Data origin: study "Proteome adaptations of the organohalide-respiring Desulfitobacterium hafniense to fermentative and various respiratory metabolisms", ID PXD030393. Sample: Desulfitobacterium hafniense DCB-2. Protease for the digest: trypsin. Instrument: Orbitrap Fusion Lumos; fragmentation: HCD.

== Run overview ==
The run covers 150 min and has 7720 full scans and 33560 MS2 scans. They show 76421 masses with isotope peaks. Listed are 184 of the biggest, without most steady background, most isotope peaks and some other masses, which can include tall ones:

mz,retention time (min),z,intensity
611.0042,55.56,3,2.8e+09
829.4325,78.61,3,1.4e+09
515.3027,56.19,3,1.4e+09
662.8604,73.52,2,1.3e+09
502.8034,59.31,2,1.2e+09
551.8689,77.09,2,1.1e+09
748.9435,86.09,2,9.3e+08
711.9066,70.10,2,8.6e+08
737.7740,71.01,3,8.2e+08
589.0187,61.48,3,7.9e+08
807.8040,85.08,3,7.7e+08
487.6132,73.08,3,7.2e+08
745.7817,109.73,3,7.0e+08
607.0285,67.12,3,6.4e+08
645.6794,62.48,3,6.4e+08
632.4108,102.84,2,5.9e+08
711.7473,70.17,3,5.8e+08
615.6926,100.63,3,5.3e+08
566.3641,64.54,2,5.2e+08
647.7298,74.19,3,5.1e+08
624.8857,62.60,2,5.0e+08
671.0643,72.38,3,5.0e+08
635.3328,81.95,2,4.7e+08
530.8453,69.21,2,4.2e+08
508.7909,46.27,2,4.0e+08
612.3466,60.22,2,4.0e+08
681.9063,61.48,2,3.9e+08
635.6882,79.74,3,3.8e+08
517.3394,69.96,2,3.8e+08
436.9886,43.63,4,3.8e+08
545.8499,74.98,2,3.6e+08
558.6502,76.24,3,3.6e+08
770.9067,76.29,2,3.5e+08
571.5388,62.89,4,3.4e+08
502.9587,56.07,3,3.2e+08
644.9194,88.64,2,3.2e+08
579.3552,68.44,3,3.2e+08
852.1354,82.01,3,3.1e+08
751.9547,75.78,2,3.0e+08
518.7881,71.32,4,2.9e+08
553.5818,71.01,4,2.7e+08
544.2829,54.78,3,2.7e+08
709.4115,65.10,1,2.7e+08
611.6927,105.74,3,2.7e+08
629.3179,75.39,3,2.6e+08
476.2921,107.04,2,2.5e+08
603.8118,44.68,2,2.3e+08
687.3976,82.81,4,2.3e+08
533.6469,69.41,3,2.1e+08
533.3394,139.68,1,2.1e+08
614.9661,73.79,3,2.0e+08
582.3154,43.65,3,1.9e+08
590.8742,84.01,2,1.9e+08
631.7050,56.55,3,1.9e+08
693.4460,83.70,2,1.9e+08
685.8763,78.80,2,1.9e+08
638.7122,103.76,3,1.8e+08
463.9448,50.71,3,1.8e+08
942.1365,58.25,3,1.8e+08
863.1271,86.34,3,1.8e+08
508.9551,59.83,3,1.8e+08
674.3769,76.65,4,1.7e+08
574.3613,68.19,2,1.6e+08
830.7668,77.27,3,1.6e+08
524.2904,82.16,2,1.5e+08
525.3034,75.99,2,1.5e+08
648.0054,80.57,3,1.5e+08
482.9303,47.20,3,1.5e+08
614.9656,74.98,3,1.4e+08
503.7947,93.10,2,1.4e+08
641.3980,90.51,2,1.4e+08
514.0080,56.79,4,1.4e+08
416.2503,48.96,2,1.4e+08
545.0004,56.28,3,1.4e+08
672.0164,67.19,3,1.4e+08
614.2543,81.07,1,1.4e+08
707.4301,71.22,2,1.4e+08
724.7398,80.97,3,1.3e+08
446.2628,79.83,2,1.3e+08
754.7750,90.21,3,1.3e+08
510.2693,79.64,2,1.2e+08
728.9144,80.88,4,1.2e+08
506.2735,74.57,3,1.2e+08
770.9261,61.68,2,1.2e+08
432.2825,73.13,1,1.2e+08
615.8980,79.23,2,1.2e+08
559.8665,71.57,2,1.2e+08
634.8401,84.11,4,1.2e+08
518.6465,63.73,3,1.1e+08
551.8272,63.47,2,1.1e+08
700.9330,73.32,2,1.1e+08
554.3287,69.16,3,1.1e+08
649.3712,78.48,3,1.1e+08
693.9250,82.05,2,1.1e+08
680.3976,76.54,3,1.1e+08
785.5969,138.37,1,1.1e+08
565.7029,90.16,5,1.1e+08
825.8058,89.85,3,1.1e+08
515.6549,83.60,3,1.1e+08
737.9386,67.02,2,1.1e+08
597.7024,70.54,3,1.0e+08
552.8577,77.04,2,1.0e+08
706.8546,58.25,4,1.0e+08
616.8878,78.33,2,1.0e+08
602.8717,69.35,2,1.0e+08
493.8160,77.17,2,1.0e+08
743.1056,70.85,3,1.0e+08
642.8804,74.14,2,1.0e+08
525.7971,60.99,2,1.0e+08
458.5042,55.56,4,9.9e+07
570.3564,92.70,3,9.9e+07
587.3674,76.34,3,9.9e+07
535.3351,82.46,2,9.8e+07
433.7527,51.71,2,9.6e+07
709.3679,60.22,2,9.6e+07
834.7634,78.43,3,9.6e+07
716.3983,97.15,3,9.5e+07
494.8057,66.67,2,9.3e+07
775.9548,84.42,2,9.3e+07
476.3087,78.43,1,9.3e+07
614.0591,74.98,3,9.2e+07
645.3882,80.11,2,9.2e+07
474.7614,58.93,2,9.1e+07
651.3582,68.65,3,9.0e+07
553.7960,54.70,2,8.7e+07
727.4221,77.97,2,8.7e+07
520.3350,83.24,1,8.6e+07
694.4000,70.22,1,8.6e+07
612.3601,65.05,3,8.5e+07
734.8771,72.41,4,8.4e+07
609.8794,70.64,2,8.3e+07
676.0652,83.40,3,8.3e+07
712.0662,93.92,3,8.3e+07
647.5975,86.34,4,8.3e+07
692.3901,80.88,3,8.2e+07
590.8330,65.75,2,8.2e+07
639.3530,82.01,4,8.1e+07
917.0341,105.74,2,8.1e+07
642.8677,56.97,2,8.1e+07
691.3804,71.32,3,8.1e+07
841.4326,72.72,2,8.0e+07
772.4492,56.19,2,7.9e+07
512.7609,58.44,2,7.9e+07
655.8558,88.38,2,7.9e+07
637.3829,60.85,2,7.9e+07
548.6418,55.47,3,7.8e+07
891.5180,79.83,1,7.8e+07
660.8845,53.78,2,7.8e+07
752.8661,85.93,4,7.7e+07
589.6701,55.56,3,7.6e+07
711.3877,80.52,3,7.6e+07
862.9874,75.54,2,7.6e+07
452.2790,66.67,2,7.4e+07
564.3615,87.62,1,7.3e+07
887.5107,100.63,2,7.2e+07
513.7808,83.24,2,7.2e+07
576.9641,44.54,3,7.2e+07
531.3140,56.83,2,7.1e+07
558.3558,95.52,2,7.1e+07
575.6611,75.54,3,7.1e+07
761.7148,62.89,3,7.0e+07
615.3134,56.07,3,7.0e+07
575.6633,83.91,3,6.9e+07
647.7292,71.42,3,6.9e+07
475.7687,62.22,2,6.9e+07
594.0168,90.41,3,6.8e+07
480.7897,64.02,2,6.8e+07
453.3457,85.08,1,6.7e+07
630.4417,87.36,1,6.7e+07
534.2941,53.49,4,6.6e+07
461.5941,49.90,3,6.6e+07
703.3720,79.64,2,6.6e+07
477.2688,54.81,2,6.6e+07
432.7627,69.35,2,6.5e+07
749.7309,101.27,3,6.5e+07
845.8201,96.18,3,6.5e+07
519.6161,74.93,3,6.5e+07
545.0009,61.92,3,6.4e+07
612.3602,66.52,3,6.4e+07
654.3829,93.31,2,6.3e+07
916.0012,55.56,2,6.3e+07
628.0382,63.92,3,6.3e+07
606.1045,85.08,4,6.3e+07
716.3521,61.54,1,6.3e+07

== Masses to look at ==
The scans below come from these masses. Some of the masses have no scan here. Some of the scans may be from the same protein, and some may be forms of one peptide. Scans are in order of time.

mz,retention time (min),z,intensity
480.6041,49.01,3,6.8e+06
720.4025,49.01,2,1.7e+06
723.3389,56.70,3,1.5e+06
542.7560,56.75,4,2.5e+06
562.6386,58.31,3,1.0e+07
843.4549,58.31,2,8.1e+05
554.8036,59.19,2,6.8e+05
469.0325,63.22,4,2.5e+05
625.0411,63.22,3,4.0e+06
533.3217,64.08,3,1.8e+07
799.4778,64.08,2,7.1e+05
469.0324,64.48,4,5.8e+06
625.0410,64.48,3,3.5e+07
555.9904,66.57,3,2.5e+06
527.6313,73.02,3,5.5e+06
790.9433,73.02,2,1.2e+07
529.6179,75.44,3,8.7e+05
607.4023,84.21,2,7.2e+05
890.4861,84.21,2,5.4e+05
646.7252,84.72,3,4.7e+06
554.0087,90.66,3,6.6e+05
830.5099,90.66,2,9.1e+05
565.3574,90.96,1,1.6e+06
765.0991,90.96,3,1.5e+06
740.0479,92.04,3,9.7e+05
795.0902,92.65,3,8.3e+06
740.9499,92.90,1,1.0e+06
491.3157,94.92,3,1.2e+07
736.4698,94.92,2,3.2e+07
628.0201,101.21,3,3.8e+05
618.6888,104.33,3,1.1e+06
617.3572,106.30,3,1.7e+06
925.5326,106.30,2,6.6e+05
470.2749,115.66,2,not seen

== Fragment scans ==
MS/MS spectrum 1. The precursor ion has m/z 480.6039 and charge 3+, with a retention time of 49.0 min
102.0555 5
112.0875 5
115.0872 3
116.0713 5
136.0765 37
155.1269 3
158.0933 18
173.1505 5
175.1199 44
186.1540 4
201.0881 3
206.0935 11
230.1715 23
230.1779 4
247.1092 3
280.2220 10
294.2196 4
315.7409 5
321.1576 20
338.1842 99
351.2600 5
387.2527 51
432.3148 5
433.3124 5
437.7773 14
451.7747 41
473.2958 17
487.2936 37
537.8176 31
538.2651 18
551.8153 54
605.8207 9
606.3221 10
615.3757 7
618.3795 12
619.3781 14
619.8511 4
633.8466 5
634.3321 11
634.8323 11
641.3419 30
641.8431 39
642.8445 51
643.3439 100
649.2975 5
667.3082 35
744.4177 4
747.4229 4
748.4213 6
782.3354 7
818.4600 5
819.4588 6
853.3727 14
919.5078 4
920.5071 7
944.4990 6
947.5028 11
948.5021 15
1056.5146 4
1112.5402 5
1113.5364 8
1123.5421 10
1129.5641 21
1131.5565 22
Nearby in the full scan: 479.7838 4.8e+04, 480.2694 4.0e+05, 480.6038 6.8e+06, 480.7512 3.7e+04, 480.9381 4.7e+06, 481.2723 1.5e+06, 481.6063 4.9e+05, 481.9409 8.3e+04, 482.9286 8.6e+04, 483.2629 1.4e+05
Ion assignments:
175.12	y1 +R
338.18	y2 +Y
538.27	y4 +AE
667.31	y5 +E
782.34	y6 +D
853.37	y7 +A
294.22	b1²⁺ +(tmt)-K(tmt)
387.25	b3²⁺ +AD
451.77	b4²⁺ +E
487.29	b5²⁺ +A
551.82	b6²⁺ +E
158.09	y1-NH3
321.16	y2-NH3
649.30	y5-H2O
201.09	internal-EA
102.06	imm(E)
112.09	imm(R-NH3)
136.08	imm(Y)
230.17	whole tag
Call: (tmt)-K(tmt)ADEAEYR (very strong, 99%)
Protein: Methyltransferase type 11 (Dhaf_0334, B8G0Y2)

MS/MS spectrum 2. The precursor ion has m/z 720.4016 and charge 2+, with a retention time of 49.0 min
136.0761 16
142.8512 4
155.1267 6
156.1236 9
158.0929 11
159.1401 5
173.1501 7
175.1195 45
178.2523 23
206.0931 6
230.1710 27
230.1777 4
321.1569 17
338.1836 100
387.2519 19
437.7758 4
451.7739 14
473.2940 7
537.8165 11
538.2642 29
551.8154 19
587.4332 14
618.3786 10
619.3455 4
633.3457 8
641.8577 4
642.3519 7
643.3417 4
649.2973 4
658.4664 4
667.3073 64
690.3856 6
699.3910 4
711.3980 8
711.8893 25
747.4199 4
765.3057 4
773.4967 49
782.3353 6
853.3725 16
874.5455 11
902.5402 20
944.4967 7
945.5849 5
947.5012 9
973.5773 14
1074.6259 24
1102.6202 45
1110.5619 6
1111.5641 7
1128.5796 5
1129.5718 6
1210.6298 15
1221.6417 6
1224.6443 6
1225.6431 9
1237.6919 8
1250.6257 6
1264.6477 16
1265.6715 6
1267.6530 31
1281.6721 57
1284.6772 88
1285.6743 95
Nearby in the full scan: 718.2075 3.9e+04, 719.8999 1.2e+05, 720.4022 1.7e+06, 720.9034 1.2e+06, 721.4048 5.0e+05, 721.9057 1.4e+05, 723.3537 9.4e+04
Same neutral mass as scan 1, in a different charge state and at about the same time. Recurring here: that scan's b4²⁺, b6²⁺, y1, y2, y4, y5, y6 and y7.
Ion assignments:
175.12	y1 +R
338.18	y2 +Y
538.26	y4 +AE
667.31	y5 +E
782.34	y6 +D
853.37	y7 +A
587.43	b1 +(tmt)-K(tmt)
658.47	b2 +A
773.50	b3 +D
902.54	b4 +E
451.77	b4²⁺
973.58	b5 +A
1102.62	b6 +E
551.82	b6²⁺
633.35	b7²⁺ +Y
158.09	y1-NH3
321.16	y2-NH3
649.30	y5-H2O
765.31	y6-NH3
874.55	a4
945.58	a5
1074.63	a6
711.40	precursor-H2O²⁺
711.89	precursor-NH3²⁺
136.08	imm(Y)
230.17	whole tag
Call: (tmt)-K(tmt)ADEAEYR (very strong, 99%)
Protein: Methyltransferase type 11 (Dhaf_0334, B8G0Y2)

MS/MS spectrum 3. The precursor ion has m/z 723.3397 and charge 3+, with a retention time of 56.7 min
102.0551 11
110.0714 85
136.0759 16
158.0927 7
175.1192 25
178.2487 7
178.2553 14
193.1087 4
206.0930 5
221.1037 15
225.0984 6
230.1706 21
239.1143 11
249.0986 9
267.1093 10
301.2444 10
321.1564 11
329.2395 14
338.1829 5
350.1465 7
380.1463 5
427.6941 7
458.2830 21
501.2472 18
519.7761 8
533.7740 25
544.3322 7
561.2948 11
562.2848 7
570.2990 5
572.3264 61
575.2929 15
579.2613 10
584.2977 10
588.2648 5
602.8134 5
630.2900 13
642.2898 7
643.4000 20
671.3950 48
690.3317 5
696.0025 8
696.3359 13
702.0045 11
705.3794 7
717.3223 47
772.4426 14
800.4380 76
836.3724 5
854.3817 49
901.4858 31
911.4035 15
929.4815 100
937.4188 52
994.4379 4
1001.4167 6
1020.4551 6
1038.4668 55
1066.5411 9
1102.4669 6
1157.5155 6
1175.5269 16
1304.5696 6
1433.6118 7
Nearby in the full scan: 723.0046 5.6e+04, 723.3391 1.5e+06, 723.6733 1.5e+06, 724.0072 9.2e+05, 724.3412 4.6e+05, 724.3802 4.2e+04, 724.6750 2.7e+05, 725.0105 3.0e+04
Ion assignments:
175.12	y1 +R
338.18	y2 +Y
501.25	y3 +Y
630.29	y4 +E
717.32	y5 +S
854.38	y6 +H
427.69	y6²⁺
1001.42	y7 +M(ox)
1102.47	y8 +T
329.24	b1 +(tmt)-V
458.28	b2 +E
572.33	b3 +N
671.40	b4 +V
800.44	b5 +E
929.48	b6 +E
1066.54	b7 +H
533.77	b7²⁺
584.30	b8²⁺ +T
158.09	y1-NH3
321.16	y2-NH3
836.37	y6-H2O
937.42	y7-CH4SO
1038.47	y8-CH4SO
1175.53	y9-CH4SO
1304.57	y10-CH4SO
1433.61	y11-CH4SO
575.29	b8-H2O²⁺
301.24	a1
544.33	a3
643.40	a4
772.44	a5
901.49	a6
702.00	precursor-CH4SO³⁺
221.10	internal-HT-H2O
225.10	internal-HS
239.11	internal-HT
249.10	internal-EH-H2O
267.11	internal-EH
380.15	internal-SEY
102.06	imm(E)
110.07	imm(H)
136.08	imm(Y)
230.17	whole tag
Call: (tmt)-VENVEEHTM(ox)HSEYYR (very strong, 99%)
Protein: S-adenosylmethionine:tRNA ribosyltransferase-isomerase (queA, B8FQV3)

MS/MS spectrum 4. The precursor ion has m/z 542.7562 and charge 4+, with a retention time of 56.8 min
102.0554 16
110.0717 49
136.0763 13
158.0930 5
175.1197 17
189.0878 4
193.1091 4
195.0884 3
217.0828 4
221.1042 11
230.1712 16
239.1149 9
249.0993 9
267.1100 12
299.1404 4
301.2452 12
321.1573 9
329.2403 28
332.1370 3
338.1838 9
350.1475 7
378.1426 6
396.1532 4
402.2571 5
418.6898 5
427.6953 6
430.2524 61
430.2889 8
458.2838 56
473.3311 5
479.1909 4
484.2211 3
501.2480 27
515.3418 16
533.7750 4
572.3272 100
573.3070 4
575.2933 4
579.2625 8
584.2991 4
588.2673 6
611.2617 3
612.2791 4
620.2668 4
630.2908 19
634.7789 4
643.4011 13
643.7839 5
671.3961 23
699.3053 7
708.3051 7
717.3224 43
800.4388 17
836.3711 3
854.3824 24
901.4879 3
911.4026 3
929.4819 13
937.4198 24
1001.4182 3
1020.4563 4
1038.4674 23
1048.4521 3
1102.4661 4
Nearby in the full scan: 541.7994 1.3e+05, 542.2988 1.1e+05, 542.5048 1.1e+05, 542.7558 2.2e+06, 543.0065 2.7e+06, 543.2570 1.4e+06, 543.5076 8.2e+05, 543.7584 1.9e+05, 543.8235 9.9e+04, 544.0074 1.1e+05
The same neutral mass as scan 3, in a different charge state and at about the same time. Shared peaks include scan 3's y2, y3, y4, y5, y6, y6²⁺, y7 and y8.
Ion assignments:
175.12	y1 +R
338.18	y2 +Y
501.25	y3 +Y
630.29	y4 +E
717.32	y5 +S
854.38	y6 +H
427.70	y6²⁺
1001.42	y7 +M(ox)
1102.47	y8 +T
620.27	y9²⁺ +H
329.24	b1 +(tmt)-V
458.28	b2 +E
572.33	b3 +N
671.40	b4 +V
800.44	b5 +E
929.48	b6 +E
533.78	b7²⁺ +H
584.30	b8²⁺ +T
158.09	y1-NH3
321.16	y2-NH3
484.22	y3-NH3
612.28	y4-H2O
836.37	y6-H2O
418.69	y6-H2O²⁺
937.42	y7-CH4SO
1038.47	y8-CH4SO
588.27	y9-CH4SO²⁺
611.26	y9-H2O²⁺
575.29	b8-H2O²⁺
301.25	a1
430.29	a2
643.40	a4
901.49	a6
189.09	internal-SE-CO
217.08	internal-SE
221.10	internal-HT-H2O
239.11	internal-HT
249.10	internal-EH-H2O
267.11	internal-EH
378.14	internal-EEH-H2O
396.15	internal-EEH
102.06	imm(E)
110.07	imm(H)
136.08	imm(Y)
230.17	whole tag
Call: (tmt)-VENVEEHTM(ox)HSEYYR (very strong, 99%)
Protein: S-adenosylmethionine:tRNA ribosyltransferase-isomerase (queA, B8FQV3)

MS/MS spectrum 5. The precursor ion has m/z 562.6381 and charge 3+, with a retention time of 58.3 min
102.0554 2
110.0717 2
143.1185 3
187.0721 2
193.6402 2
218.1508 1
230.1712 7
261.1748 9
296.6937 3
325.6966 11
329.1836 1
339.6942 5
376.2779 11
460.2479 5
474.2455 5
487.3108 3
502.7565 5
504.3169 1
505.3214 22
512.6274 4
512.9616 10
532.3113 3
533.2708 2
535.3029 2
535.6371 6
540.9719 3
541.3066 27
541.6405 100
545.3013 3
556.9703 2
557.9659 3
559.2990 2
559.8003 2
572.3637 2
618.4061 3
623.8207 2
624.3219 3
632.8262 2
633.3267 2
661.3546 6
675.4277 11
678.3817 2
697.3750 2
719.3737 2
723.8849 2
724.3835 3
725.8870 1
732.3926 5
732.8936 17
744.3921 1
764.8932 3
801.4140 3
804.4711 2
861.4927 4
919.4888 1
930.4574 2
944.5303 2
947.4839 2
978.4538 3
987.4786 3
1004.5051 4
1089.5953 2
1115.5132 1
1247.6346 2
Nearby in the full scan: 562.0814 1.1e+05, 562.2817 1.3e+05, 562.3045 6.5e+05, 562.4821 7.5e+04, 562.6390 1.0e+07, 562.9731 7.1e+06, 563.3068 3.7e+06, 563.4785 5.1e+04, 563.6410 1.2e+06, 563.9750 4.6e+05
Ion assignments:
376.28	y1 +K(tmt)
505.32	y2 +E
618.41	y3 +I
675.43	y4 +G
804.47	y5 +E
861.49	y6 +G
193.64	b1²⁺ +(tmt)-R
678.38	b3 +YE
339.69	b3²⁺
487.31	y2-H2O
944.53	y7-CH4SO
532.31	b2-NH3
661.35	b3-NH3
947.48	b6-CH4SO
1004.51	b7-CH4SO
541.31	precursor-CH4SO³⁺
102.06	imm(E)
230.17	whole tag
Call: (tmt)-RYEM(ox)GEGIEK(tmt) (very strong, 99%)
Protein: Elongation factor Ts (tsf, B8FRG4)

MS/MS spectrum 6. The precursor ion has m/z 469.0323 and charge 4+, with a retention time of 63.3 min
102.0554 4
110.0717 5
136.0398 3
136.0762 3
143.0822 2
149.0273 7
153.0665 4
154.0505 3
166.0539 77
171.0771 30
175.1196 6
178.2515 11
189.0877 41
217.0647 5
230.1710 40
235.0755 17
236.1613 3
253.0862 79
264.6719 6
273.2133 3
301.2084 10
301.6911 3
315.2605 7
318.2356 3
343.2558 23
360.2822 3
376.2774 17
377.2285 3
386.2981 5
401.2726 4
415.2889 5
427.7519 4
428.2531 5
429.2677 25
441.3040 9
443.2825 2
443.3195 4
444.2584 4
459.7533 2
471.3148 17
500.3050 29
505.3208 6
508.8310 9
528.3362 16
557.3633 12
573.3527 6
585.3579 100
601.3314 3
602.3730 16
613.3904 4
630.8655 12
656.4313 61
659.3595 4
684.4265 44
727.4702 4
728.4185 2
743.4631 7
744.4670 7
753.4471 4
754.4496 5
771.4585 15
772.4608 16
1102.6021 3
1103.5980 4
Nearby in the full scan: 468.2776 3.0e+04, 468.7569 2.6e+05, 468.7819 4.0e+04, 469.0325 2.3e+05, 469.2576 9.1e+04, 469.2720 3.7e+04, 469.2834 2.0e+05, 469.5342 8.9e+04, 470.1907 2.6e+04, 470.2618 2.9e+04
Ion assignments:
376.28	y1 +K(tmt)
505.32	y2 +E
602.37	y3 +P
301.69	y3²⁺
508.83	y5²⁺ +GK(tmt)
573.35	y6²⁺ +E
630.87	y7²⁺ +N(deam)
301.21	b1 +(tmt)-A
429.27	b2 +Q
500.31	b3 +A
613.39	b4 +L
728.42	b5 +N(deam)
471.31	y4-H2O²⁺
273.21	a1
401.27	a2
102.06	imm(E)
230.17	whole tag
Call: (tmt)-AQALN(deam)EGK(tmt)PEK(tmt) (very strong, 99%)
Protein: Elongation factor Ts (tsf, B8FRG4)

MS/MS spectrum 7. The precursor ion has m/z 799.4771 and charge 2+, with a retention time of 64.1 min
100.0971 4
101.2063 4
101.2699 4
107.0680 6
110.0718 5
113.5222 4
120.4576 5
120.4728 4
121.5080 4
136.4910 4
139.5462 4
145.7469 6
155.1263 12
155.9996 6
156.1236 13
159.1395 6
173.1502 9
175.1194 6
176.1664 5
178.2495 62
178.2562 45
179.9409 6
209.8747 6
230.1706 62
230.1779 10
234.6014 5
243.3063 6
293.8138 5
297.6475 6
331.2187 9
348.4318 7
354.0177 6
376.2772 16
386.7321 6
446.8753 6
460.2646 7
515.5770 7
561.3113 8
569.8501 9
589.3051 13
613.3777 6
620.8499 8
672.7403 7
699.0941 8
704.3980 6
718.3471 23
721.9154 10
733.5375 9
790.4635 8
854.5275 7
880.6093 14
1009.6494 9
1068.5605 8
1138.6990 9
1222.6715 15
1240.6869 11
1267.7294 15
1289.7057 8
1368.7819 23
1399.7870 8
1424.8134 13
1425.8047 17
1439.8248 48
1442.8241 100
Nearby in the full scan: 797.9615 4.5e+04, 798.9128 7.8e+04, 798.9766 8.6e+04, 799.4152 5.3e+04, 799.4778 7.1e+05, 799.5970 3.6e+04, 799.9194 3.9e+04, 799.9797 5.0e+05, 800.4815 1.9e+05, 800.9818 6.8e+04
Ion assignments:
376.28	y1 +K(tmt)
733.54	y2 +K(tmt)
880.61	y3 +F
1009.65	y4 +E
1138.70	y5 +E
569.85	y5²⁺
1267.73	y6 +E
331.22	b1 +(tmt)-T
460.26	b2 +E
589.31	b3 +E
718.35	b4 +E
1222.67	b6 +FK(tmt)
561.31	a3
790.46	precursor-H2O²⁺
230.17	whole tag
Call: (tmt)-TEEEFK(tmt)K(tmt) (very strong, 99%)
Protein: Methyltransferase type 11 (Dhaf_0334, B8G0Y2)

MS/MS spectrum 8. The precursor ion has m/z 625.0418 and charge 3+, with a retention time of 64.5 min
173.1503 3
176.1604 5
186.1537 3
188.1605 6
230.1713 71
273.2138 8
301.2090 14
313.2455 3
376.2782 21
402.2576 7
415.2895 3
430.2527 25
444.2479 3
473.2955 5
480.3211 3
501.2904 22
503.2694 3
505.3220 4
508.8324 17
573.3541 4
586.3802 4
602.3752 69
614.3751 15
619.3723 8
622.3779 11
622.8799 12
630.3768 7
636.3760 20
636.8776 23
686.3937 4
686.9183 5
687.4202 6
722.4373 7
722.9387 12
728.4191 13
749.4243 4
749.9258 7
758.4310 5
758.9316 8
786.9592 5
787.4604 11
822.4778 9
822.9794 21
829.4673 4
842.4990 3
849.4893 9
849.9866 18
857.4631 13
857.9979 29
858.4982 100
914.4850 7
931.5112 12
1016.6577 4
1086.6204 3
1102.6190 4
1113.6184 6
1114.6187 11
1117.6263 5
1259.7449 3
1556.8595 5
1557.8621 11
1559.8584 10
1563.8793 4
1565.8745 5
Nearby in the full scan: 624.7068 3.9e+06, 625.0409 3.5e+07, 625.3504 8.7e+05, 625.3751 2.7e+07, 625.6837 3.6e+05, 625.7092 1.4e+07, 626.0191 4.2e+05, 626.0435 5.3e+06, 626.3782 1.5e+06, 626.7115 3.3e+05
The same neutral mass as scan 6, at another charge. A modification may sit on another residue here, which would move the fragments between the two sites. The peaks in common include that scan's b1, b5, y1, y2, y3, y5²⁺ and y6²⁺.
Ion assignments:
376.28	y1 +K(tmt)
505.32	y2 +E
602.38	y3 +P
480.32	y4²⁺ +K(tmt)
1016.66	y5 +G
508.83	y5²⁺
573.35	y6²⁺ +E
1259.74	y7 +N
630.38	y7²⁺
686.92	y8²⁺ +L
722.44	y9²⁺ +A
786.96	y10²⁺ +Q(deam)
301.21	b1 +(tmt)-A
430.25	b2 +Q(deam)
501.29	b3 +A
614.38	b4 +L
728.42	b5 +N
857.46	b6 +E
914.49	b7 +G
636.38	b8²⁺ +K(tmt)
749.42	b10²⁺ +PE
273.21	a1
402.26	a2
473.30	a3
586.38	a4
829.47	a6
619.37	precursor-NH3³⁺
230.17	whole tag
636.88	b8²⁺ iso1
687.42	y8²⁺ iso1
722.94	y9²⁺ iso1
Call: (tmt)-AQ(deam)ALNEGK(tmt)PEK(tmt) (very strong, 99%)
Protein: Elongation factor Ts (tsf, B8FRG4)

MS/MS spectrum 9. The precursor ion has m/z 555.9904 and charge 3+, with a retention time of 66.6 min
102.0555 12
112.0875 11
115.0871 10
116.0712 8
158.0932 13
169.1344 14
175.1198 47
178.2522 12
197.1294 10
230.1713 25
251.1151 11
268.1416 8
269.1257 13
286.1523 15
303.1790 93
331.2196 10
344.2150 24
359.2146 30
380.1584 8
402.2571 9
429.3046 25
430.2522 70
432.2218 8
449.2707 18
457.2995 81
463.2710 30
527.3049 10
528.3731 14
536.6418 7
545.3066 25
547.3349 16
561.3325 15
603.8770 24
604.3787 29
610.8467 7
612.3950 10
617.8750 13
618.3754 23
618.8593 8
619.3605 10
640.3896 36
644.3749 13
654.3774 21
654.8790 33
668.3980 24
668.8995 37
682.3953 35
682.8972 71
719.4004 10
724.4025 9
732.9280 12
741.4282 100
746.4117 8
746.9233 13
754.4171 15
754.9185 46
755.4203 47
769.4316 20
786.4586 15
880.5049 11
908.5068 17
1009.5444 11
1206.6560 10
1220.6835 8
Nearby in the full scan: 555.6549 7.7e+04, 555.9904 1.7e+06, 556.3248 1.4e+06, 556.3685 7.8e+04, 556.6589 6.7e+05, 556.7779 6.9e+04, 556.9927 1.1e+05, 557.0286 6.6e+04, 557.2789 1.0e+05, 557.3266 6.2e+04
Ion assignments:
175.12	y1 +R
303.18	y2 +Q
432.22	y3 +E
545.31	y4 +I
644.37	y5 +V
741.43	y6 +P
449.27	y7²⁺ +R
618.86	y10²⁺ +PLE
654.38	y11²⁺ +A
359.21	b1 +(tmt)-E
430.25	b2 +A
527.30	b3 +P
640.39	b4 +L
769.43	b5 +E
463.27	b6²⁺ +R
561.33	b8²⁺ +PV
617.88	b9²⁺ +I
682.40	b10²⁺ +E
158.09	y1-NH3
286.15	y2-NH3
724.40	y6-NH3
880.50	y7-NH3
1009.54	y8-NH3
908.51	b6-NH3
331.22	a1
402.26	a2
612.40	a4
169.13	internal-PV-CO
197.13	internal-PV
102.06	imm(E)
112.09	imm(R-NH3)
230.17	whole tag
619.36	y10²⁺ iso1
654.88	y11²⁺ iso1
Call: (tmt)-EAPLERPVIEQR (very strong, 99%)
Protein: Electron-transferring-flavoprotein dehydrogenase (Dhaf_2774, B8FX79)

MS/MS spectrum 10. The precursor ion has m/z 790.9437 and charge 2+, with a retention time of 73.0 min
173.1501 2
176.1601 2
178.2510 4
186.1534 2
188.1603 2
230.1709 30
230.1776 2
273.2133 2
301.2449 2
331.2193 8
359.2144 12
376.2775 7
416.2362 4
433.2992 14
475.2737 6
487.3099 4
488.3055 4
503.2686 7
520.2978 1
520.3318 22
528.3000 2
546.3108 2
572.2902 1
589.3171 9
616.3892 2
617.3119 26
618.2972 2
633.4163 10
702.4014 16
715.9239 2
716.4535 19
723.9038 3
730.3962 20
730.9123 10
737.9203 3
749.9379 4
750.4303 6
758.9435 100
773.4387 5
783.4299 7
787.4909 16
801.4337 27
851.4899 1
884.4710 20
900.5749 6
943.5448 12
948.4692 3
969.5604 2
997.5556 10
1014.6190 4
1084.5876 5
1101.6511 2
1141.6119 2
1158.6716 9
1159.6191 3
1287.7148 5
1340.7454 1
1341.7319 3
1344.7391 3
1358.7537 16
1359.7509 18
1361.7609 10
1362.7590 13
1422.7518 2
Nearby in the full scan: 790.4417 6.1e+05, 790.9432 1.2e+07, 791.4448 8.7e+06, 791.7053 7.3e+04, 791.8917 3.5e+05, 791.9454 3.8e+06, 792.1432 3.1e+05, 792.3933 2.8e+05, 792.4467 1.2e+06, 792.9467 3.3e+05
Ion assignments:
376.28	y1 +K(tmt)
433.30	y2 +G
520.33	y3 +S
633.42	y4 +I
851.49	y6 +AM(ox)
359.21	b1 +(tmt)-E
416.24	b2 +G
503.27	b3 +S
617.31	b4 +N
730.40	b5 +L
801.43	b6 +A
948.47	b7 +M(ox)
616.39	y4-NH3
716.45	y5-CH4SO
787.49	y6-CH4SO
900.57	y7-CH4SO
1014.62	y8-CH4SO
1101.65	y9-CH4SO
1158.67	y10-CH4SO
783.43	b6-H2O
884.47	b7-CH4SO
997.56	b8-CH4SO
1084.59	b9-CH4SO
1141.61	b10-CH4SO
331.22	a1
475.27	a3
589.32	a4
702.40	a5
773.44	a6
758.94	precursor-CH4SO²⁺
230.17	whole tag
Call: (tmt)-EGSNLAM(ox)ISGK(tmt) (very strong, 99%)
Protein: Electron-transferring-flavoprotein dehydrogenase (Dhaf_2774, B8FX79)

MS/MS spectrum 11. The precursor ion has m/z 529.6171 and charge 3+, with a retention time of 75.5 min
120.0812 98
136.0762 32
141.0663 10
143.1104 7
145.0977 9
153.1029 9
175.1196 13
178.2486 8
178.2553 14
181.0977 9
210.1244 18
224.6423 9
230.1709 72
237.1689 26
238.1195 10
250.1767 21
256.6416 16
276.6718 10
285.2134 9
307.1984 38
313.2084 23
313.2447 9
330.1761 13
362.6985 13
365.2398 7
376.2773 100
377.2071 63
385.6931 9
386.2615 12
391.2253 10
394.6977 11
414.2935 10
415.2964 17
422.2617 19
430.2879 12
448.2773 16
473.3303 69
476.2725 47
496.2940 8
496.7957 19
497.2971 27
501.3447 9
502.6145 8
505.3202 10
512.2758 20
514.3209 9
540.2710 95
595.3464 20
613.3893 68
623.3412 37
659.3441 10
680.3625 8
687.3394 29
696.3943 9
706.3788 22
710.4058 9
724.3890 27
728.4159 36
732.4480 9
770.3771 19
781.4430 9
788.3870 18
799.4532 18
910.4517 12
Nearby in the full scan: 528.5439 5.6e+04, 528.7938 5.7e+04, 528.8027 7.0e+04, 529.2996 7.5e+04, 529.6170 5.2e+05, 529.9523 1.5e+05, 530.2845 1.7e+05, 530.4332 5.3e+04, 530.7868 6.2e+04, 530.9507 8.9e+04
Ion assignments:
376.28	y1 +K(tmt)
473.33	y2 +P
237.17	y2²⁺
613.39	y4 +GT(-h2o)
307.20	y4²⁺
728.42	y5 +D
799.45	y6 +A
377.21	b1 +(tmt)-M(ox)
540.27	b2 +Y
687.34	b3 +F
788.39	b4 +T
710.41	y5-H2O
781.44	y6-H2O
391.23	y6-H2O²⁺
476.27	b2-CH4SO
623.34	b3-CH4SO
724.39	b4-CH4SO
770.38	b4-H2O
910.45	b6-CH4SO
512.28	a2
659.34	a3
141.07	internal-GT(-h2o)
153.10	internal-T(-h2o)P-CO
181.10	internal-T(-h2o)P
238.12	internal-GT(-h2o)P
120.08	imm(F)
136.08	imm(Y)
230.17	whole tag
Call: (tmt)-M(ox)YFTADGT(-h2o)PK(tmt) (strong, 85%)
Protein: Electron-transferring-flavoprotein dehydrogenase (Dhaf_2774, B8FX79)

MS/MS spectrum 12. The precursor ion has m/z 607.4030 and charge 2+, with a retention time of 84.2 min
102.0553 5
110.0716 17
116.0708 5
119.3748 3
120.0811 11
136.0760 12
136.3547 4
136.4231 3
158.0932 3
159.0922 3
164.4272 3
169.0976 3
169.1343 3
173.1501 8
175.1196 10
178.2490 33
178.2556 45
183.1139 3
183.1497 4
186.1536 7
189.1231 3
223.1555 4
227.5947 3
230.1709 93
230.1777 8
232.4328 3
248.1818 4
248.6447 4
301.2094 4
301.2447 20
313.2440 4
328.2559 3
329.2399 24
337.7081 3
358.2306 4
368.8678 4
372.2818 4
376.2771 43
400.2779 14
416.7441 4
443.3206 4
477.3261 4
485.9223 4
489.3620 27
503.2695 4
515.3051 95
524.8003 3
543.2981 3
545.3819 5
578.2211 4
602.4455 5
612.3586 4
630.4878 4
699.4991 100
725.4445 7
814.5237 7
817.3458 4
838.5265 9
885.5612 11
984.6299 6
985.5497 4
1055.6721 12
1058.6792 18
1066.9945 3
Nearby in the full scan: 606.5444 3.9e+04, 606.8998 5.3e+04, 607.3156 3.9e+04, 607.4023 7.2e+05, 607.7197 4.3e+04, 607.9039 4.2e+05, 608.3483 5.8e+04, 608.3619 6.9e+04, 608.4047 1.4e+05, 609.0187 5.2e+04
Ion assignments:
376.28	y1 +K(tmt)
489.36	y2 +L
602.45	y3 +I
699.50	y4 +P
814.52	y5 +D
885.56	y6 +A
329.24	b1 +(tmt)-V
400.28	b2 +A
515.31	b3 +D
612.36	b4 +P
725.44	b5 +I
838.53	b6 +L
301.24	a1
372.28	a2
230.17	whole tag
Call: (tmt)-VADPILK(tmt) (very strong, 99%)
Protein: Nitrate reductase gamma subunit (Dhaf_0248, B8G0P7)

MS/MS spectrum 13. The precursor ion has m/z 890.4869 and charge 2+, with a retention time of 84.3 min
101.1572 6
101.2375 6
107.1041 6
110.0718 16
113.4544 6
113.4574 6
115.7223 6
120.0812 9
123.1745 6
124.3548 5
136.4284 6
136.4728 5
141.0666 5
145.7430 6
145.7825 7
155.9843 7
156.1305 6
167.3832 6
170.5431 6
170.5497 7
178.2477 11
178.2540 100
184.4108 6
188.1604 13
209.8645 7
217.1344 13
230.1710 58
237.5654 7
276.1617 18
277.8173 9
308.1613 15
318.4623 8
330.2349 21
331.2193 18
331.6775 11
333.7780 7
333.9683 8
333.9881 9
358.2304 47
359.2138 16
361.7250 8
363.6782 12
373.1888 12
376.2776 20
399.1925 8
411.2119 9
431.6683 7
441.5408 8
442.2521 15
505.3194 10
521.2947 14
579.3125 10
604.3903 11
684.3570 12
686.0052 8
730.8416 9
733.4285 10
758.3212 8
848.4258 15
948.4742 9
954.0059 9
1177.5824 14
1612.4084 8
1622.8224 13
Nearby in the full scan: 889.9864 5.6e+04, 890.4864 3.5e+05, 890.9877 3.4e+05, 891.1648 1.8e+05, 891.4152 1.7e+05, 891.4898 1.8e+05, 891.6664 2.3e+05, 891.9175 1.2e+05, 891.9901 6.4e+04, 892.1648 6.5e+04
Ion assignments:
376.28	y1 +K(tmt)
505.32	y2 +E
604.39	y3 +V
733.43	y4 +E
358.23	b1 +(tmt)-Q
521.29	b2 +Y
684.36	b3 +Y
948.47	b5 +YT
330.23	a1
230.17	whole tag
Call: (tmt)-QYYYTVEVEK(tmt) (very strong, 99%)
Protein: Uncharacterized protein (Dhaf_3212, B8G1H9)

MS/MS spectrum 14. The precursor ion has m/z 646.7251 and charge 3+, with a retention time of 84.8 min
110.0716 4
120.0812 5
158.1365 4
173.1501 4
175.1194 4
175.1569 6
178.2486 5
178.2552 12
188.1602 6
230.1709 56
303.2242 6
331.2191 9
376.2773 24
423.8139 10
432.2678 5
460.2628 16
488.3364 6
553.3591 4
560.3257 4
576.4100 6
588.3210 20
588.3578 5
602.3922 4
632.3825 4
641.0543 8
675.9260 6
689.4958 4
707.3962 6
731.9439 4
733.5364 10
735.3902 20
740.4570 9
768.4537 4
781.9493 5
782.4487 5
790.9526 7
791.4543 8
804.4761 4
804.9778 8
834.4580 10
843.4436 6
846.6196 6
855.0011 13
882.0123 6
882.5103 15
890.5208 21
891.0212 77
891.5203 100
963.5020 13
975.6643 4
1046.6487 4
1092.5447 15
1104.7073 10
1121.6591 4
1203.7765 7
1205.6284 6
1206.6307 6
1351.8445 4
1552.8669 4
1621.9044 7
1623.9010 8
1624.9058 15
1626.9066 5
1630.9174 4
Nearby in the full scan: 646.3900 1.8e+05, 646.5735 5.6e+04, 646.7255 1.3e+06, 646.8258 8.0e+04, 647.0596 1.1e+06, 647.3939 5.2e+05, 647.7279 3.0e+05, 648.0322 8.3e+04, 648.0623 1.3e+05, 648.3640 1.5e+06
Ion assignments:
376.28	y1 +K(tmt)
733.54	y2 +K(tmt)
846.62	y3 +I
423.81	y3²⁺
975.66	y4 +E
488.34	y4²⁺
1104.71	y5 +E
1203.78	y6 +V
602.39	y6²⁺
675.93	y7²⁺ +F
804.48	y9²⁺ +EQ
331.22	b1 +(tmt)-T
460.26	b2 +E
588.32	b3 +Q
735.39	b4 +F
834.46	b5 +V
963.50	b6 +E
1092.54	b7 +E
1205.63	b8 +I
781.95	b9²⁺ +K(tmt)
303.22	a1
432.27	a2
560.33	a3
707.40	a4
641.05	precursor-NH3³⁺
120.08	imm(F)
230.17	whole tag
782.45	b9²⁺ iso1
1206.63	b8 iso1
Call: (tmt)-TEQFVEEIK(tmt)K(tmt) (very strong, 99%)
Protein: Malate/L-lactate dehydrogenase (Dhaf_1965, B8FR90)

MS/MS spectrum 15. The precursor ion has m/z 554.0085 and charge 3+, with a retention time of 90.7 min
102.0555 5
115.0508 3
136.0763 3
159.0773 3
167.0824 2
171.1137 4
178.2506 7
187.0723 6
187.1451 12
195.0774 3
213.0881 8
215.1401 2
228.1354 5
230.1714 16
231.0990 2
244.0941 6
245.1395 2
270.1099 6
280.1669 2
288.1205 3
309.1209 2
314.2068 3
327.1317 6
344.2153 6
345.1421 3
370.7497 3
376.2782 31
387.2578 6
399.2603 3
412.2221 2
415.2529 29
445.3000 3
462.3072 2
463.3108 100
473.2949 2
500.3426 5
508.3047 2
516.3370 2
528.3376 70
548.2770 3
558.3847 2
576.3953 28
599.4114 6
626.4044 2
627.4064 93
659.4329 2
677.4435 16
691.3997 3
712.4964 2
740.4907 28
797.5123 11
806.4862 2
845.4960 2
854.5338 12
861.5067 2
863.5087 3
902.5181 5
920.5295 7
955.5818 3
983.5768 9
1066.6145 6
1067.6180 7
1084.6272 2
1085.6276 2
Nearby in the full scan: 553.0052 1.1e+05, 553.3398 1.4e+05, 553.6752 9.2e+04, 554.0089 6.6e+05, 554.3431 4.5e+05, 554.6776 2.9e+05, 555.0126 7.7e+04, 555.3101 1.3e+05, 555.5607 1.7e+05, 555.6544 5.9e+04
Ion assignments:
376.28	y1 +K(tmt)
463.31	y2 +S
576.40	y3 +L
677.44	y4 +T
806.49	y5 +E
863.51	y6 +G
920.53	y7 +G
344.22	b1 +(tmt)-N
415.25	b2 +A
528.34	b3 +L
627.41	b4 +V
740.49	b5 +I
797.51	b6 +G
854.53	b7 +G
983.58	b8 +E
1084.63	b9 +T
445.30	y2-H2O
558.38	y3-H2O
659.43	y4-H2O
845.50	y6-H2O
902.52	y7-H2O
508.30	y8-H2O²⁺
1066.61	b9-H2O
387.26	a2
500.34	a3
599.41	a4
712.50	a5
955.58	a8
115.05	internal-GG
159.08	internal-GE-CO
171.11	internal-IG
187.07	internal-GE
187.15	internal-TL-CO
213.09	internal-ET-H2O
215.14	internal-TL
228.14	internal-IGG
231.10	internal-ET
244.09	internal-GGE
270.11	internal-GET-H2O
288.12	internal-GET
345.14	internal-GGET
102.06	imm(E)
230.17	whole tag
1067.62	b9-H2O iso1
1085.63	b9 iso1
Call: (tmt)-NALVIGGETLSK(tmt) (very strong, 99%)
Protein: Beta-ketoacyl-[acyl-carrier-protein] synthase III (fabH, B8FRS6)

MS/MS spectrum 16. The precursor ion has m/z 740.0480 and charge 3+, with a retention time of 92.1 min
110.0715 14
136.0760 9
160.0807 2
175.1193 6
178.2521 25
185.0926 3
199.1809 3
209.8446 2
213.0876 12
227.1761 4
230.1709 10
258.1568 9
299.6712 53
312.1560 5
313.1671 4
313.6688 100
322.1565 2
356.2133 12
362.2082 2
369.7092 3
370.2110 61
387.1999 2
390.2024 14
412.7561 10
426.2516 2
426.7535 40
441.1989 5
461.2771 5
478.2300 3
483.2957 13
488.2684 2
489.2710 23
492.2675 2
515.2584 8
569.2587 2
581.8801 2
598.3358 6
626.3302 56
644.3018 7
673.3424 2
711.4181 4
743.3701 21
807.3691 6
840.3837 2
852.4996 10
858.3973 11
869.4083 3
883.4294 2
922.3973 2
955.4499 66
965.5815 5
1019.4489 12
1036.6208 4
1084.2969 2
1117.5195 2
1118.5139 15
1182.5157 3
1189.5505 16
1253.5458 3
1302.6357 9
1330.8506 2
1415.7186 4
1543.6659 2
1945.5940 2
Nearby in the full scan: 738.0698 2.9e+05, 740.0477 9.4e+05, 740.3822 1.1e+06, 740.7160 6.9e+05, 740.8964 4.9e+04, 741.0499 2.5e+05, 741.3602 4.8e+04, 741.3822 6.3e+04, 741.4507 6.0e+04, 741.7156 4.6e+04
Ion assignments:
175.12	y1 +R
322.16	y2 +M(ox)
807.37	y6
922.40	y7 +D
1019.45	y8 +P
1182.52	y9 +Y
1253.55	y10 +A
390.20	b1 +(tmt)-C(cam)
489.27	b2 +V
626.33	b3 +H
313.67	b3²⁺
370.21	b4²⁺ +L
852.50	b5 +L
426.75	b5²⁺
965.58	b6 +L
483.30	b6²⁺
1036.62	b7 +A
258.16	y2-CH4SO
387.20	y3-CH4SO
515.26	y4-CH4SO
644.30	y5-CH4SO
743.37	y6-CH4SO
858.40	y7-CH4SO
955.45	y8-CH4SO
1118.51	y9-CH4SO
1189.55	y10-CH4SO
1302.64	y11-CH4SO
1415.72	y12-CH4SO
362.21	a1
461.28	a2
598.34	a3
185.09	internal-PD-CO
199.18	internal-LL-CO
213.09	internal-PD
227.18	internal-LL
312.16	internal-PDV
441.20	internal-PDVE
569.26	internal-PDVEQ
110.07	imm(H)
136.08	imm(Y)
230.17	whole tag
Call: (tmt)-C(cam)VHLLLAYPDVEQEM(ox)R (very strong, 99%)
Protein: AAA ATPase central domain protein (Dhaf_2759, B8FWH2)

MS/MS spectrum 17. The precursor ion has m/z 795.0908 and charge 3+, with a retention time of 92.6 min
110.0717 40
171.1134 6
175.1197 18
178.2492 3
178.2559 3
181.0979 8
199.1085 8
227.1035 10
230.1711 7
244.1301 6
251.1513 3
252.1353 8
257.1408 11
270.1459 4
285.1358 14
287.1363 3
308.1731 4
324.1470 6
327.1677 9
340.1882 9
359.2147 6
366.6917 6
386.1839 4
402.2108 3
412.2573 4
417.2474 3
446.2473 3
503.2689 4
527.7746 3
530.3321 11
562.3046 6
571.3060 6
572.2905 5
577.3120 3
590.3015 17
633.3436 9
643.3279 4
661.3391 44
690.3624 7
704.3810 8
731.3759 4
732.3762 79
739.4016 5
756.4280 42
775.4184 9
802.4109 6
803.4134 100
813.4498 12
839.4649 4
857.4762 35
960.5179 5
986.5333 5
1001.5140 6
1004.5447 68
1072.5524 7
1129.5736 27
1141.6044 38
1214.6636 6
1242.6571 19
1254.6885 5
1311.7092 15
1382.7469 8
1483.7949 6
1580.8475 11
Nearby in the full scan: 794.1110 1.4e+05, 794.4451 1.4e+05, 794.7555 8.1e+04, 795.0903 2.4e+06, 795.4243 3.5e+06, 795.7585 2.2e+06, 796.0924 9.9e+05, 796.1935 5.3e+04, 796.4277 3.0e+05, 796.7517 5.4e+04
Ion assignments:
175.12	y1 +R
417.25	y3 +LE
530.33	y4 +L
756.43	y6 +PE
857.48	y7 +T
1004.54	y8 +F
1141.60	y9 +H
571.31	y9²⁺
1254.69	y10 +L
1311.71	y11 +G
1382.75	y12 +A
1483.79	y13 +T
1580.85	y14 +P
359.21	b1 +(tmt)-E
446.25	b2 +S
503.27	b3 +G
590.30	b4 +S
661.34	b5 +A
732.38	b6 +A
803.41	b7 +A
1001.51	b9 +PT
1072.55	b10 +A
1129.57	b11 +G
1242.66	b12 +L
690.36	b13²⁺ +H
287.14	y2-NH3
739.40	y6-NH3
839.46	y7-H2O
986.53	y8-H2O
562.30	y9-H2O²⁺
572.29	b4-H2O
643.33	b5-H2O
633.34	a5
704.38	a6
775.42	a7
1214.66	a12
171.11	internal-GL
181.10	internal-PT-H2O
199.11	internal-PT
227.10	internal-PE
251.15	internal-LH
252.14	internal-APT-H2O
257.14	internal-HF-CO
270.15	internal-APT
285.14	internal-HF
308.17	internal-GLH
327.17	internal-PTAG
340.19	internal-PEL
386.18	internal-HFT
577.31	internal-PTAGLH
110.07	imm(H)
230.17	whole tag
Call: (tmt)-ESGSAAAPTAGLHFTPELLER (very strong, 99%)
Protein: S-adenosylmethionine:tRNA ribosyltransferase-isomerase (queA, B8FQV3)

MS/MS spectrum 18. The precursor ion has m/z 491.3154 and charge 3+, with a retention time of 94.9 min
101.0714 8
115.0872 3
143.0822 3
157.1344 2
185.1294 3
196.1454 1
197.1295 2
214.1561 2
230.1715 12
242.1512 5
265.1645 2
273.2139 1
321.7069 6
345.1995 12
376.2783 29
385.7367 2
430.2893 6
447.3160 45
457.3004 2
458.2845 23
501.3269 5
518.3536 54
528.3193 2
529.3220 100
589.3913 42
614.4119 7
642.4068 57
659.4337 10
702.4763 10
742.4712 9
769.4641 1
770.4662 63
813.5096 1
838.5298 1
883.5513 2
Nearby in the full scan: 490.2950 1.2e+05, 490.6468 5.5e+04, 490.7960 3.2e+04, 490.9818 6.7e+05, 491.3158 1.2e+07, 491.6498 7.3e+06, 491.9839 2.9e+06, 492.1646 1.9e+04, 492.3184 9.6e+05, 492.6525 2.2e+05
Ion assignments:
376.28	y1 +K(tmt)
447.32	y2 +A
518.35	y3 +A
589.39	y4 +A
702.48	y5 +I
345.20	b1 +(tmt)-D
458.28	b2 +I
529.32	b3 +A
642.41	b4 +L
770.47	b5 +Q
883.55	b6 +I
813.51	y6-NH3
430.29	a2
501.33	a3
614.41	a4
742.47	a5
115.09	internal-AA-CO
143.08	internal-AA
157.13	internal-IA-CO
185.13	internal-IA
214.16	internal-LQ-CO
242.15	internal-LQ
101.07	imm(Q)
230.17	whole tag
Call: (tmt)-DIALQIAAAK(tmt) (very strong, 99%)
Protein: Elongation factor Ts (tsf, B8FRG4)

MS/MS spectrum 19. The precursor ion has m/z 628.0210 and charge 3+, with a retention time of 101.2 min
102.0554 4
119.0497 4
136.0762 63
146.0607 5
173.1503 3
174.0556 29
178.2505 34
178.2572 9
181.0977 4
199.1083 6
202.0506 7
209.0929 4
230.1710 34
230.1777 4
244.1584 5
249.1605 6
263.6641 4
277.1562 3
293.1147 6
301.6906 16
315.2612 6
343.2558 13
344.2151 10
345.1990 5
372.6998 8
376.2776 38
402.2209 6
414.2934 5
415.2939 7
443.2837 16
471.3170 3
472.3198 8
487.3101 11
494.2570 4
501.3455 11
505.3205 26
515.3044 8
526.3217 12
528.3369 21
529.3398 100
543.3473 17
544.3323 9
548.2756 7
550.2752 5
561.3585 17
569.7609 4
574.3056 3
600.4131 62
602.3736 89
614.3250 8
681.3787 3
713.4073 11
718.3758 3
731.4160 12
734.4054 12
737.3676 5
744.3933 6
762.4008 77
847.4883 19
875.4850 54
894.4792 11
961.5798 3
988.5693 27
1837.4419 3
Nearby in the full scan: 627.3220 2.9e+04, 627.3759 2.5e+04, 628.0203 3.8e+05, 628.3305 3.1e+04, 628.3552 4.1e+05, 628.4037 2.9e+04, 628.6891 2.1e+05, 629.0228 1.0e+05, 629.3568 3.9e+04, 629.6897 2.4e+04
Ion assignments:
376.28	y1 +K(tmt)
505.32	y2 +E
602.37	y3 +P
301.69	y3²⁺
731.42	y4 +E
894.48	y5 +Y
344.22	b1 +(tmt)-N
443.28	b2 +V
544.33	b3 +T
762.40	b4 +W(diox)
875.49	b5 +I
988.57	b6 +L
487.31	y2-H2O
244.16	y2-H2O²⁺
713.41	y4-H2O
526.32	b3-H2O
744.39	b4-H2O
734.41	a4
847.49	a5
249.16	internal-LY-CO
277.16	internal-LY
293.11	internal-YE
102.06	imm(E)
136.08	imm(Y)
230.17	whole tag
Call: (tmt)-NVTW(diox)ILYEPEK(tmt) (strong, 90%)
Protein: Methyltransferase type 11 (Dhaf_0334, B8G0Y2)

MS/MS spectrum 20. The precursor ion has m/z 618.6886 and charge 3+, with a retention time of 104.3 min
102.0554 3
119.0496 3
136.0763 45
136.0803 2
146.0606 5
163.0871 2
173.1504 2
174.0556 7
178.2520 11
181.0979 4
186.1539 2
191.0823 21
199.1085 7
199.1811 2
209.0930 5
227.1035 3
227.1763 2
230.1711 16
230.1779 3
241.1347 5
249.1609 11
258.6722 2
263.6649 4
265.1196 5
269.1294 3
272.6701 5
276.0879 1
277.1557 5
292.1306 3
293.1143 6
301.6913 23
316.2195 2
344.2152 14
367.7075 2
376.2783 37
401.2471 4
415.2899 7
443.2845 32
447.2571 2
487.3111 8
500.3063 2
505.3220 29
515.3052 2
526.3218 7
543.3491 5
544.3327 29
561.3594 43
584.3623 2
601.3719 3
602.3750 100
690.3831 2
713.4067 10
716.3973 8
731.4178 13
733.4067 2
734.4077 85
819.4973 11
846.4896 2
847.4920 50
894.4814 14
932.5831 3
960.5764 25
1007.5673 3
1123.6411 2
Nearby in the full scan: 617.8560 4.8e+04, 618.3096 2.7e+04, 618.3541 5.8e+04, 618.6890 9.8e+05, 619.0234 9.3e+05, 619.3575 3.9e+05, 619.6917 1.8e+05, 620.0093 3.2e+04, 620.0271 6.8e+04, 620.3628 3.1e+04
Against scan 19, this peptide measures about 28.00 Da lighter. The peaks in common include that scan's b2, b3, y1, y2, y3, y3²⁺, y4 and y5. Moved by the same mass: that scan's b4 to 734.41, b5 to 847.49, b6 to 960.58.
Ion assignments:
376.28	y1 +K(tmt)
505.32	y2 +E
602.38	y3 +P
301.69	y3²⁺
731.42	y4 +E
894.48	y5 +Y
1007.57	y6 +L
344.22	b1 +(tmt)-N
443.28	b2 +V
544.33	b3 +T
734.41	b4 +W(kyn)
847.49	b5 +I
960.58	b6 +L
1123.64	b7 +Y
487.31	y2-H2O
584.36	y3-H2O
713.41	y4-H2O
526.32	b3-H2O
716.40	b4-H2O
316.22	a1
415.29	a2
819.50	a5
932.58	a6
199.11	internal-EP-CO
199.18	internal-IL-CO
209.09	internal-EP-H2O
227.10	internal-EP
227.18	internal-IL
249.16	internal-LY-CO
265.12	internal-YE-CO
277.16	internal-LY
292.13	internal-TW(kyn)
293.11	internal-YE
102.06	imm(E)
136.08	imm(Y)
230.17	whole tag
Call: (tmt)-NVTW(kyn)ILYEPEK(tmt) (strong, 90%)
Protein: Methyltransferase type 11 (Dhaf_0334, B8G0Y2)

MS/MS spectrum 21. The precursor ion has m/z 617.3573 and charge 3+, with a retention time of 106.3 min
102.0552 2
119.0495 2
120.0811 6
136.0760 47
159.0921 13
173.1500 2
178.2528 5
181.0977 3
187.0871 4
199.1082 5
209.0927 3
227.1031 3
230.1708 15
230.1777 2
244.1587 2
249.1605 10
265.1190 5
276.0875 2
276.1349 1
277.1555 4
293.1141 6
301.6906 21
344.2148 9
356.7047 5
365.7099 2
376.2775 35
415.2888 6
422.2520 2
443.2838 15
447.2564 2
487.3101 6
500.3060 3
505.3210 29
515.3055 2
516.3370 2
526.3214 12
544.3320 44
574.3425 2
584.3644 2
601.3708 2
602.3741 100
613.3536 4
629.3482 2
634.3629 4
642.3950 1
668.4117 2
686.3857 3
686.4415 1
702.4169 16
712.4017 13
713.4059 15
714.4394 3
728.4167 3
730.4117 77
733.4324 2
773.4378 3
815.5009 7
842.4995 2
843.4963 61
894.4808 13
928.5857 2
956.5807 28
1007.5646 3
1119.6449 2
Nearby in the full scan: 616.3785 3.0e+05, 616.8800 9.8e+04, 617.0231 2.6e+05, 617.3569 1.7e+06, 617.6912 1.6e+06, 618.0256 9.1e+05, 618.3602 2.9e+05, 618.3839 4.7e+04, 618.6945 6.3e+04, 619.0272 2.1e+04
Compared with scan 20, this peptide measures about 3.99 Da lighter. Shared peaks include scan 20's b2, b3, y1, y2, y3, y3²⁺, y5 and y6. Shifted by that mass: that scan's b4 to 730.41, b5 to 843.50, b6 to 956.58, b7 to 1119.64.
Ion assignments:
376.28	y1 +K(tmt)
505.32	y2 +E
602.37	y3 +P
301.69	y3²⁺
894.48	y5 +YE
1007.56	y6 +L
344.21	b1 +(tmt)-N
443.28	b2 +V
544.33	b3 +T
730.41	b4 +W
843.50	b5 +I
956.58	b6 +L
1119.64	b7 +Y
487.31	y2-H2O
244.16	y2-H2O²⁺
584.36	y3-H2O
713.41	y4-H2O
526.32	b3-H2O
712.40	b4-H2O
415.29	a2
516.34	a3
702.42	a4
815.50	a5
928.59	a6
199.11	internal-EP-CO
209.09	internal-EP-H2O
227.10	internal-EP
249.16	internal-LY-CO
265.12	internal-YE-CO
277.16	internal-LY
293.11	internal-YE
102.06	imm(E)
136.08	imm(Y)
159.09	imm(W)
230.17	whole tag
Call: (tmt)-NVTWILYEPEK(tmt) (very strong, 99%)
Protein: Methyltransferase type 11 (Dhaf_0334, B8G0Y2)

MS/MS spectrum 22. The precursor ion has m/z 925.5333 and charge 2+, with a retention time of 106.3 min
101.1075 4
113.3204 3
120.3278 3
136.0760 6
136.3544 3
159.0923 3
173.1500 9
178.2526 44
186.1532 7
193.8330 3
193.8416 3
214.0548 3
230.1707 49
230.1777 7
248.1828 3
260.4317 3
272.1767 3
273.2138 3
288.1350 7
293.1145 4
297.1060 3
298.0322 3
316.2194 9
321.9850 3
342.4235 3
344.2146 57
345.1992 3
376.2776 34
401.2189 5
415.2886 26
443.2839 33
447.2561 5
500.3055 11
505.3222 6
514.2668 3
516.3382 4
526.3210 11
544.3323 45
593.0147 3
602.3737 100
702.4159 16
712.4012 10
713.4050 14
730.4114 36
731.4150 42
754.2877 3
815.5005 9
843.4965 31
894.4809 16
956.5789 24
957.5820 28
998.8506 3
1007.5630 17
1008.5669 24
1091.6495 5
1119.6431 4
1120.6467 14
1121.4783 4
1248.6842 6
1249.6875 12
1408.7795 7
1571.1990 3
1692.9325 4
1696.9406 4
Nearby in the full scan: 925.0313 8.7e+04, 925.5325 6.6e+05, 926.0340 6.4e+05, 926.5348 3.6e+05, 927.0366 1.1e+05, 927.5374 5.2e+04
Same neutral mass as scan 21, in a different charge state and at about the same time. Recurring here: that scan's b5, b6, b7, y1, y2, y3, y5 and y6.
Ion assignments:
376.28	y1 +K(tmt)
505.32	y2 +E
602.37	y3 +P
731.42	y4 +E
894.48	y5 +Y
1007.56	y6 +L
1120.65	y7 +I
344.21	b1 +(tmt)-N
443.28	b2 +V
544.33	b3 +T
730.41	b4 +W
843.50	b5 +I
956.58	b6 +L
1119.64	b7 +Y
1248.68	b8 +E
713.41	y4-H2O
526.32	b3-H2O
712.40	b4-H2O
316.22	a1
415.29	a2
516.34	a3
702.42	a4
815.50	a5
1091.65	a7
288.14	internal-TW
293.11	internal-YE
401.22	internal-TWI
136.08	imm(Y)
159.09	imm(W)
230.17	whole tag
957.58	b6 iso1
Call: (tmt)-NVTWILYEPEK(tmt) (very strong, 99%)
Protein: Methyltransferase type 11 (Dhaf_0334, B8G0Y2)

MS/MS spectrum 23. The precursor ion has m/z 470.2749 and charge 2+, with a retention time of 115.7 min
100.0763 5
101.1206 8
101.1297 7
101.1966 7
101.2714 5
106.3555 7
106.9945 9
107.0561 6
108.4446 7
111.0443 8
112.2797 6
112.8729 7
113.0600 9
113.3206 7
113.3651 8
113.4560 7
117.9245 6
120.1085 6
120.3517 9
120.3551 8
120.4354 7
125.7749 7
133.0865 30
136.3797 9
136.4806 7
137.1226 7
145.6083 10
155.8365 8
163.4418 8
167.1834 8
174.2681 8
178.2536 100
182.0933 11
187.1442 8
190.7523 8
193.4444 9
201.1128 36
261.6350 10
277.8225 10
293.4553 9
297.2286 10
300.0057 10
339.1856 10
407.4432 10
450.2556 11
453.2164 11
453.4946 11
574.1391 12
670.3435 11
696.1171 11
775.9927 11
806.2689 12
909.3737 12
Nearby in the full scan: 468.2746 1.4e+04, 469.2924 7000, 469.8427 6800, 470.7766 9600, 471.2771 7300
Ion assignments: no assignments
Call: unidentified

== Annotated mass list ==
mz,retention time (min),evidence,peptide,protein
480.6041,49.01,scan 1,(tmt)-K(tmt)ADEAEYR,Methyltransferase type 11 (B8G0Y2)
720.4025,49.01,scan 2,(tmt)-K(tmt)ADEAEYR,Methyltransferase type 11 (B8G0Y2)
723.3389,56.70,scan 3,(tmt)-VENVEEHTM(ox)HSEYYR,queA
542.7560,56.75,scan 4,(tmt)-VENVEEHTM(ox)HSEYYR,queA
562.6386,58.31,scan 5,(tmt)-RYEM(ox)GEGIEK(tmt),tsf
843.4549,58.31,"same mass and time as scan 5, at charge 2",(tmt)-RYEM(ox)GEGIEK(tmt),tsf
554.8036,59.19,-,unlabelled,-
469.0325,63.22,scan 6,(tmt)-AQALN(deam)EGK(tmt)PEK(tmt),tsf
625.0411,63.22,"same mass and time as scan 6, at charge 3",(tmt)-AQALN(deam)EGK(tmt)PEK(tmt),tsf
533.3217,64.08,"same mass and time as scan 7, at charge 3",(tmt)-TEEEFK(tmt)K(tmt),Methyltransferase type 11 (B8G0Y2)
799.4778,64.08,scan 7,(tmt)-TEEEFK(tmt)K(tmt),Methyltransferase type 11 (B8G0Y2)
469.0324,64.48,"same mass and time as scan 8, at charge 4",(tmt)-AQ(deam)ALNEGK(tmt)PEK(tmt),tsf
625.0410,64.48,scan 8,(tmt)-AQ(deam)ALNEGK(tmt)PEK(tmt),tsf
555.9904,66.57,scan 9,(tmt)-EAPLERPVIEQR,Electron-transferring-flavoprotein dehydrogenase (B8FX79)
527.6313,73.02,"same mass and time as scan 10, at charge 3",(tmt)-EGSNLAM(ox)ISGK(tmt),Electron-transferring-flavoprotein dehydrogenase (B8FX79)
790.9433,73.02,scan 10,(tmt)-EGSNLAM(ox)ISGK(tmt),Electron-transferring-flavoprotein dehydrogenase (B8FX79)
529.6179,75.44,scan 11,(tmt)-M(ox)YFTADGT(-h2o)PK(tmt),Electron-transferring-flavoprotein dehydrogenase (B8FX79)
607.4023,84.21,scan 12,(tmt)-VADPILK(tmt),Nitrate reductase gamma subunit (B8G0P7)
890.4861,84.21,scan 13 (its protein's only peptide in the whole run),(tmt)-QYYYTVEVEK(tmt),Uncharacterized protein (B8G1H9) (rests on one peptide)
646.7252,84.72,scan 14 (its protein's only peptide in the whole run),(tmt)-TEQFVEEIK(tmt)K(tmt),Malate/L-lactate dehydrogenase (B8FR90) (rests on one peptide)
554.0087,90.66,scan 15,(tmt)-NALVIGGETLSK(tmt),fabH
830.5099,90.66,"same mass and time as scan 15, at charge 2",(tmt)-NALVIGGETLSK(tmt),fabH
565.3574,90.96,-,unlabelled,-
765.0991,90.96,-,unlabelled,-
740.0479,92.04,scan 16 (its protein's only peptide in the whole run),(tmt)-C(cam)VHLLLAYPDVEQEM(ox)R,AAA ATPase central domain protein (B8FWH2) (rests on one peptide)
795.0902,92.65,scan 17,(tmt)-ESGSAAAPTAGLHFTPELLER,queA
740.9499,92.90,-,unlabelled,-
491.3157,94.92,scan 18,(tmt)-DIALQIAAAK(tmt),tsf
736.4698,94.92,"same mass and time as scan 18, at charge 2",(tmt)-DIALQIAAAK(tmt),tsf
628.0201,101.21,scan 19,(tmt)-NVTW(diox)ILYEPEK(tmt),Methyltransferase type 11 (B8G0Y2)
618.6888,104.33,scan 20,(tmt)-NVTW(kyn)ILYEPEK(tmt),Methyltransferase type 11 (B8G0Y2)
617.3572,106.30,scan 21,(tmt)-NVTWILYEPEK(tmt),Methyltransferase type 11 (B8G0Y2)
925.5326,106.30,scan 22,(tmt)-NVTWILYEPEK(tmt),Methyltransferase type 11 (B8G0Y2)
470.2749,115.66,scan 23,unlabelled,-

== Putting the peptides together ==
- Scans 1, 2, 7, 19, 20, 21 and 22: 3 peptides of Methyltransferase type 11 (Dhaf_0334, B8G0Y2). These scans cover residues 120-130, 165-172 and 188-194 of its 257 residues.
- Scans 3, 4 and 17: 2 peptides of S-adenosylmethionine:tRNA ribosyltransferase-isomerase (queA, B8FQV3). These scans cover residues 171-191 and 216-230 of its 341 residues.
- Scans 5, 6, 8 and 18: 3 peptides of Elongation factor Ts (tsf, B8FRG4). These scans cover residues 97-106, 129-139 and 193-202 of its 217 residues.
- Scans 9, 10 and 11: 3 peptides of Electron-transferring-flavoprotein dehydrogenase (Dhaf_2774, B8FX79). These scans cover residues 63-74, 313-323 and 389-398 of its 430 residues.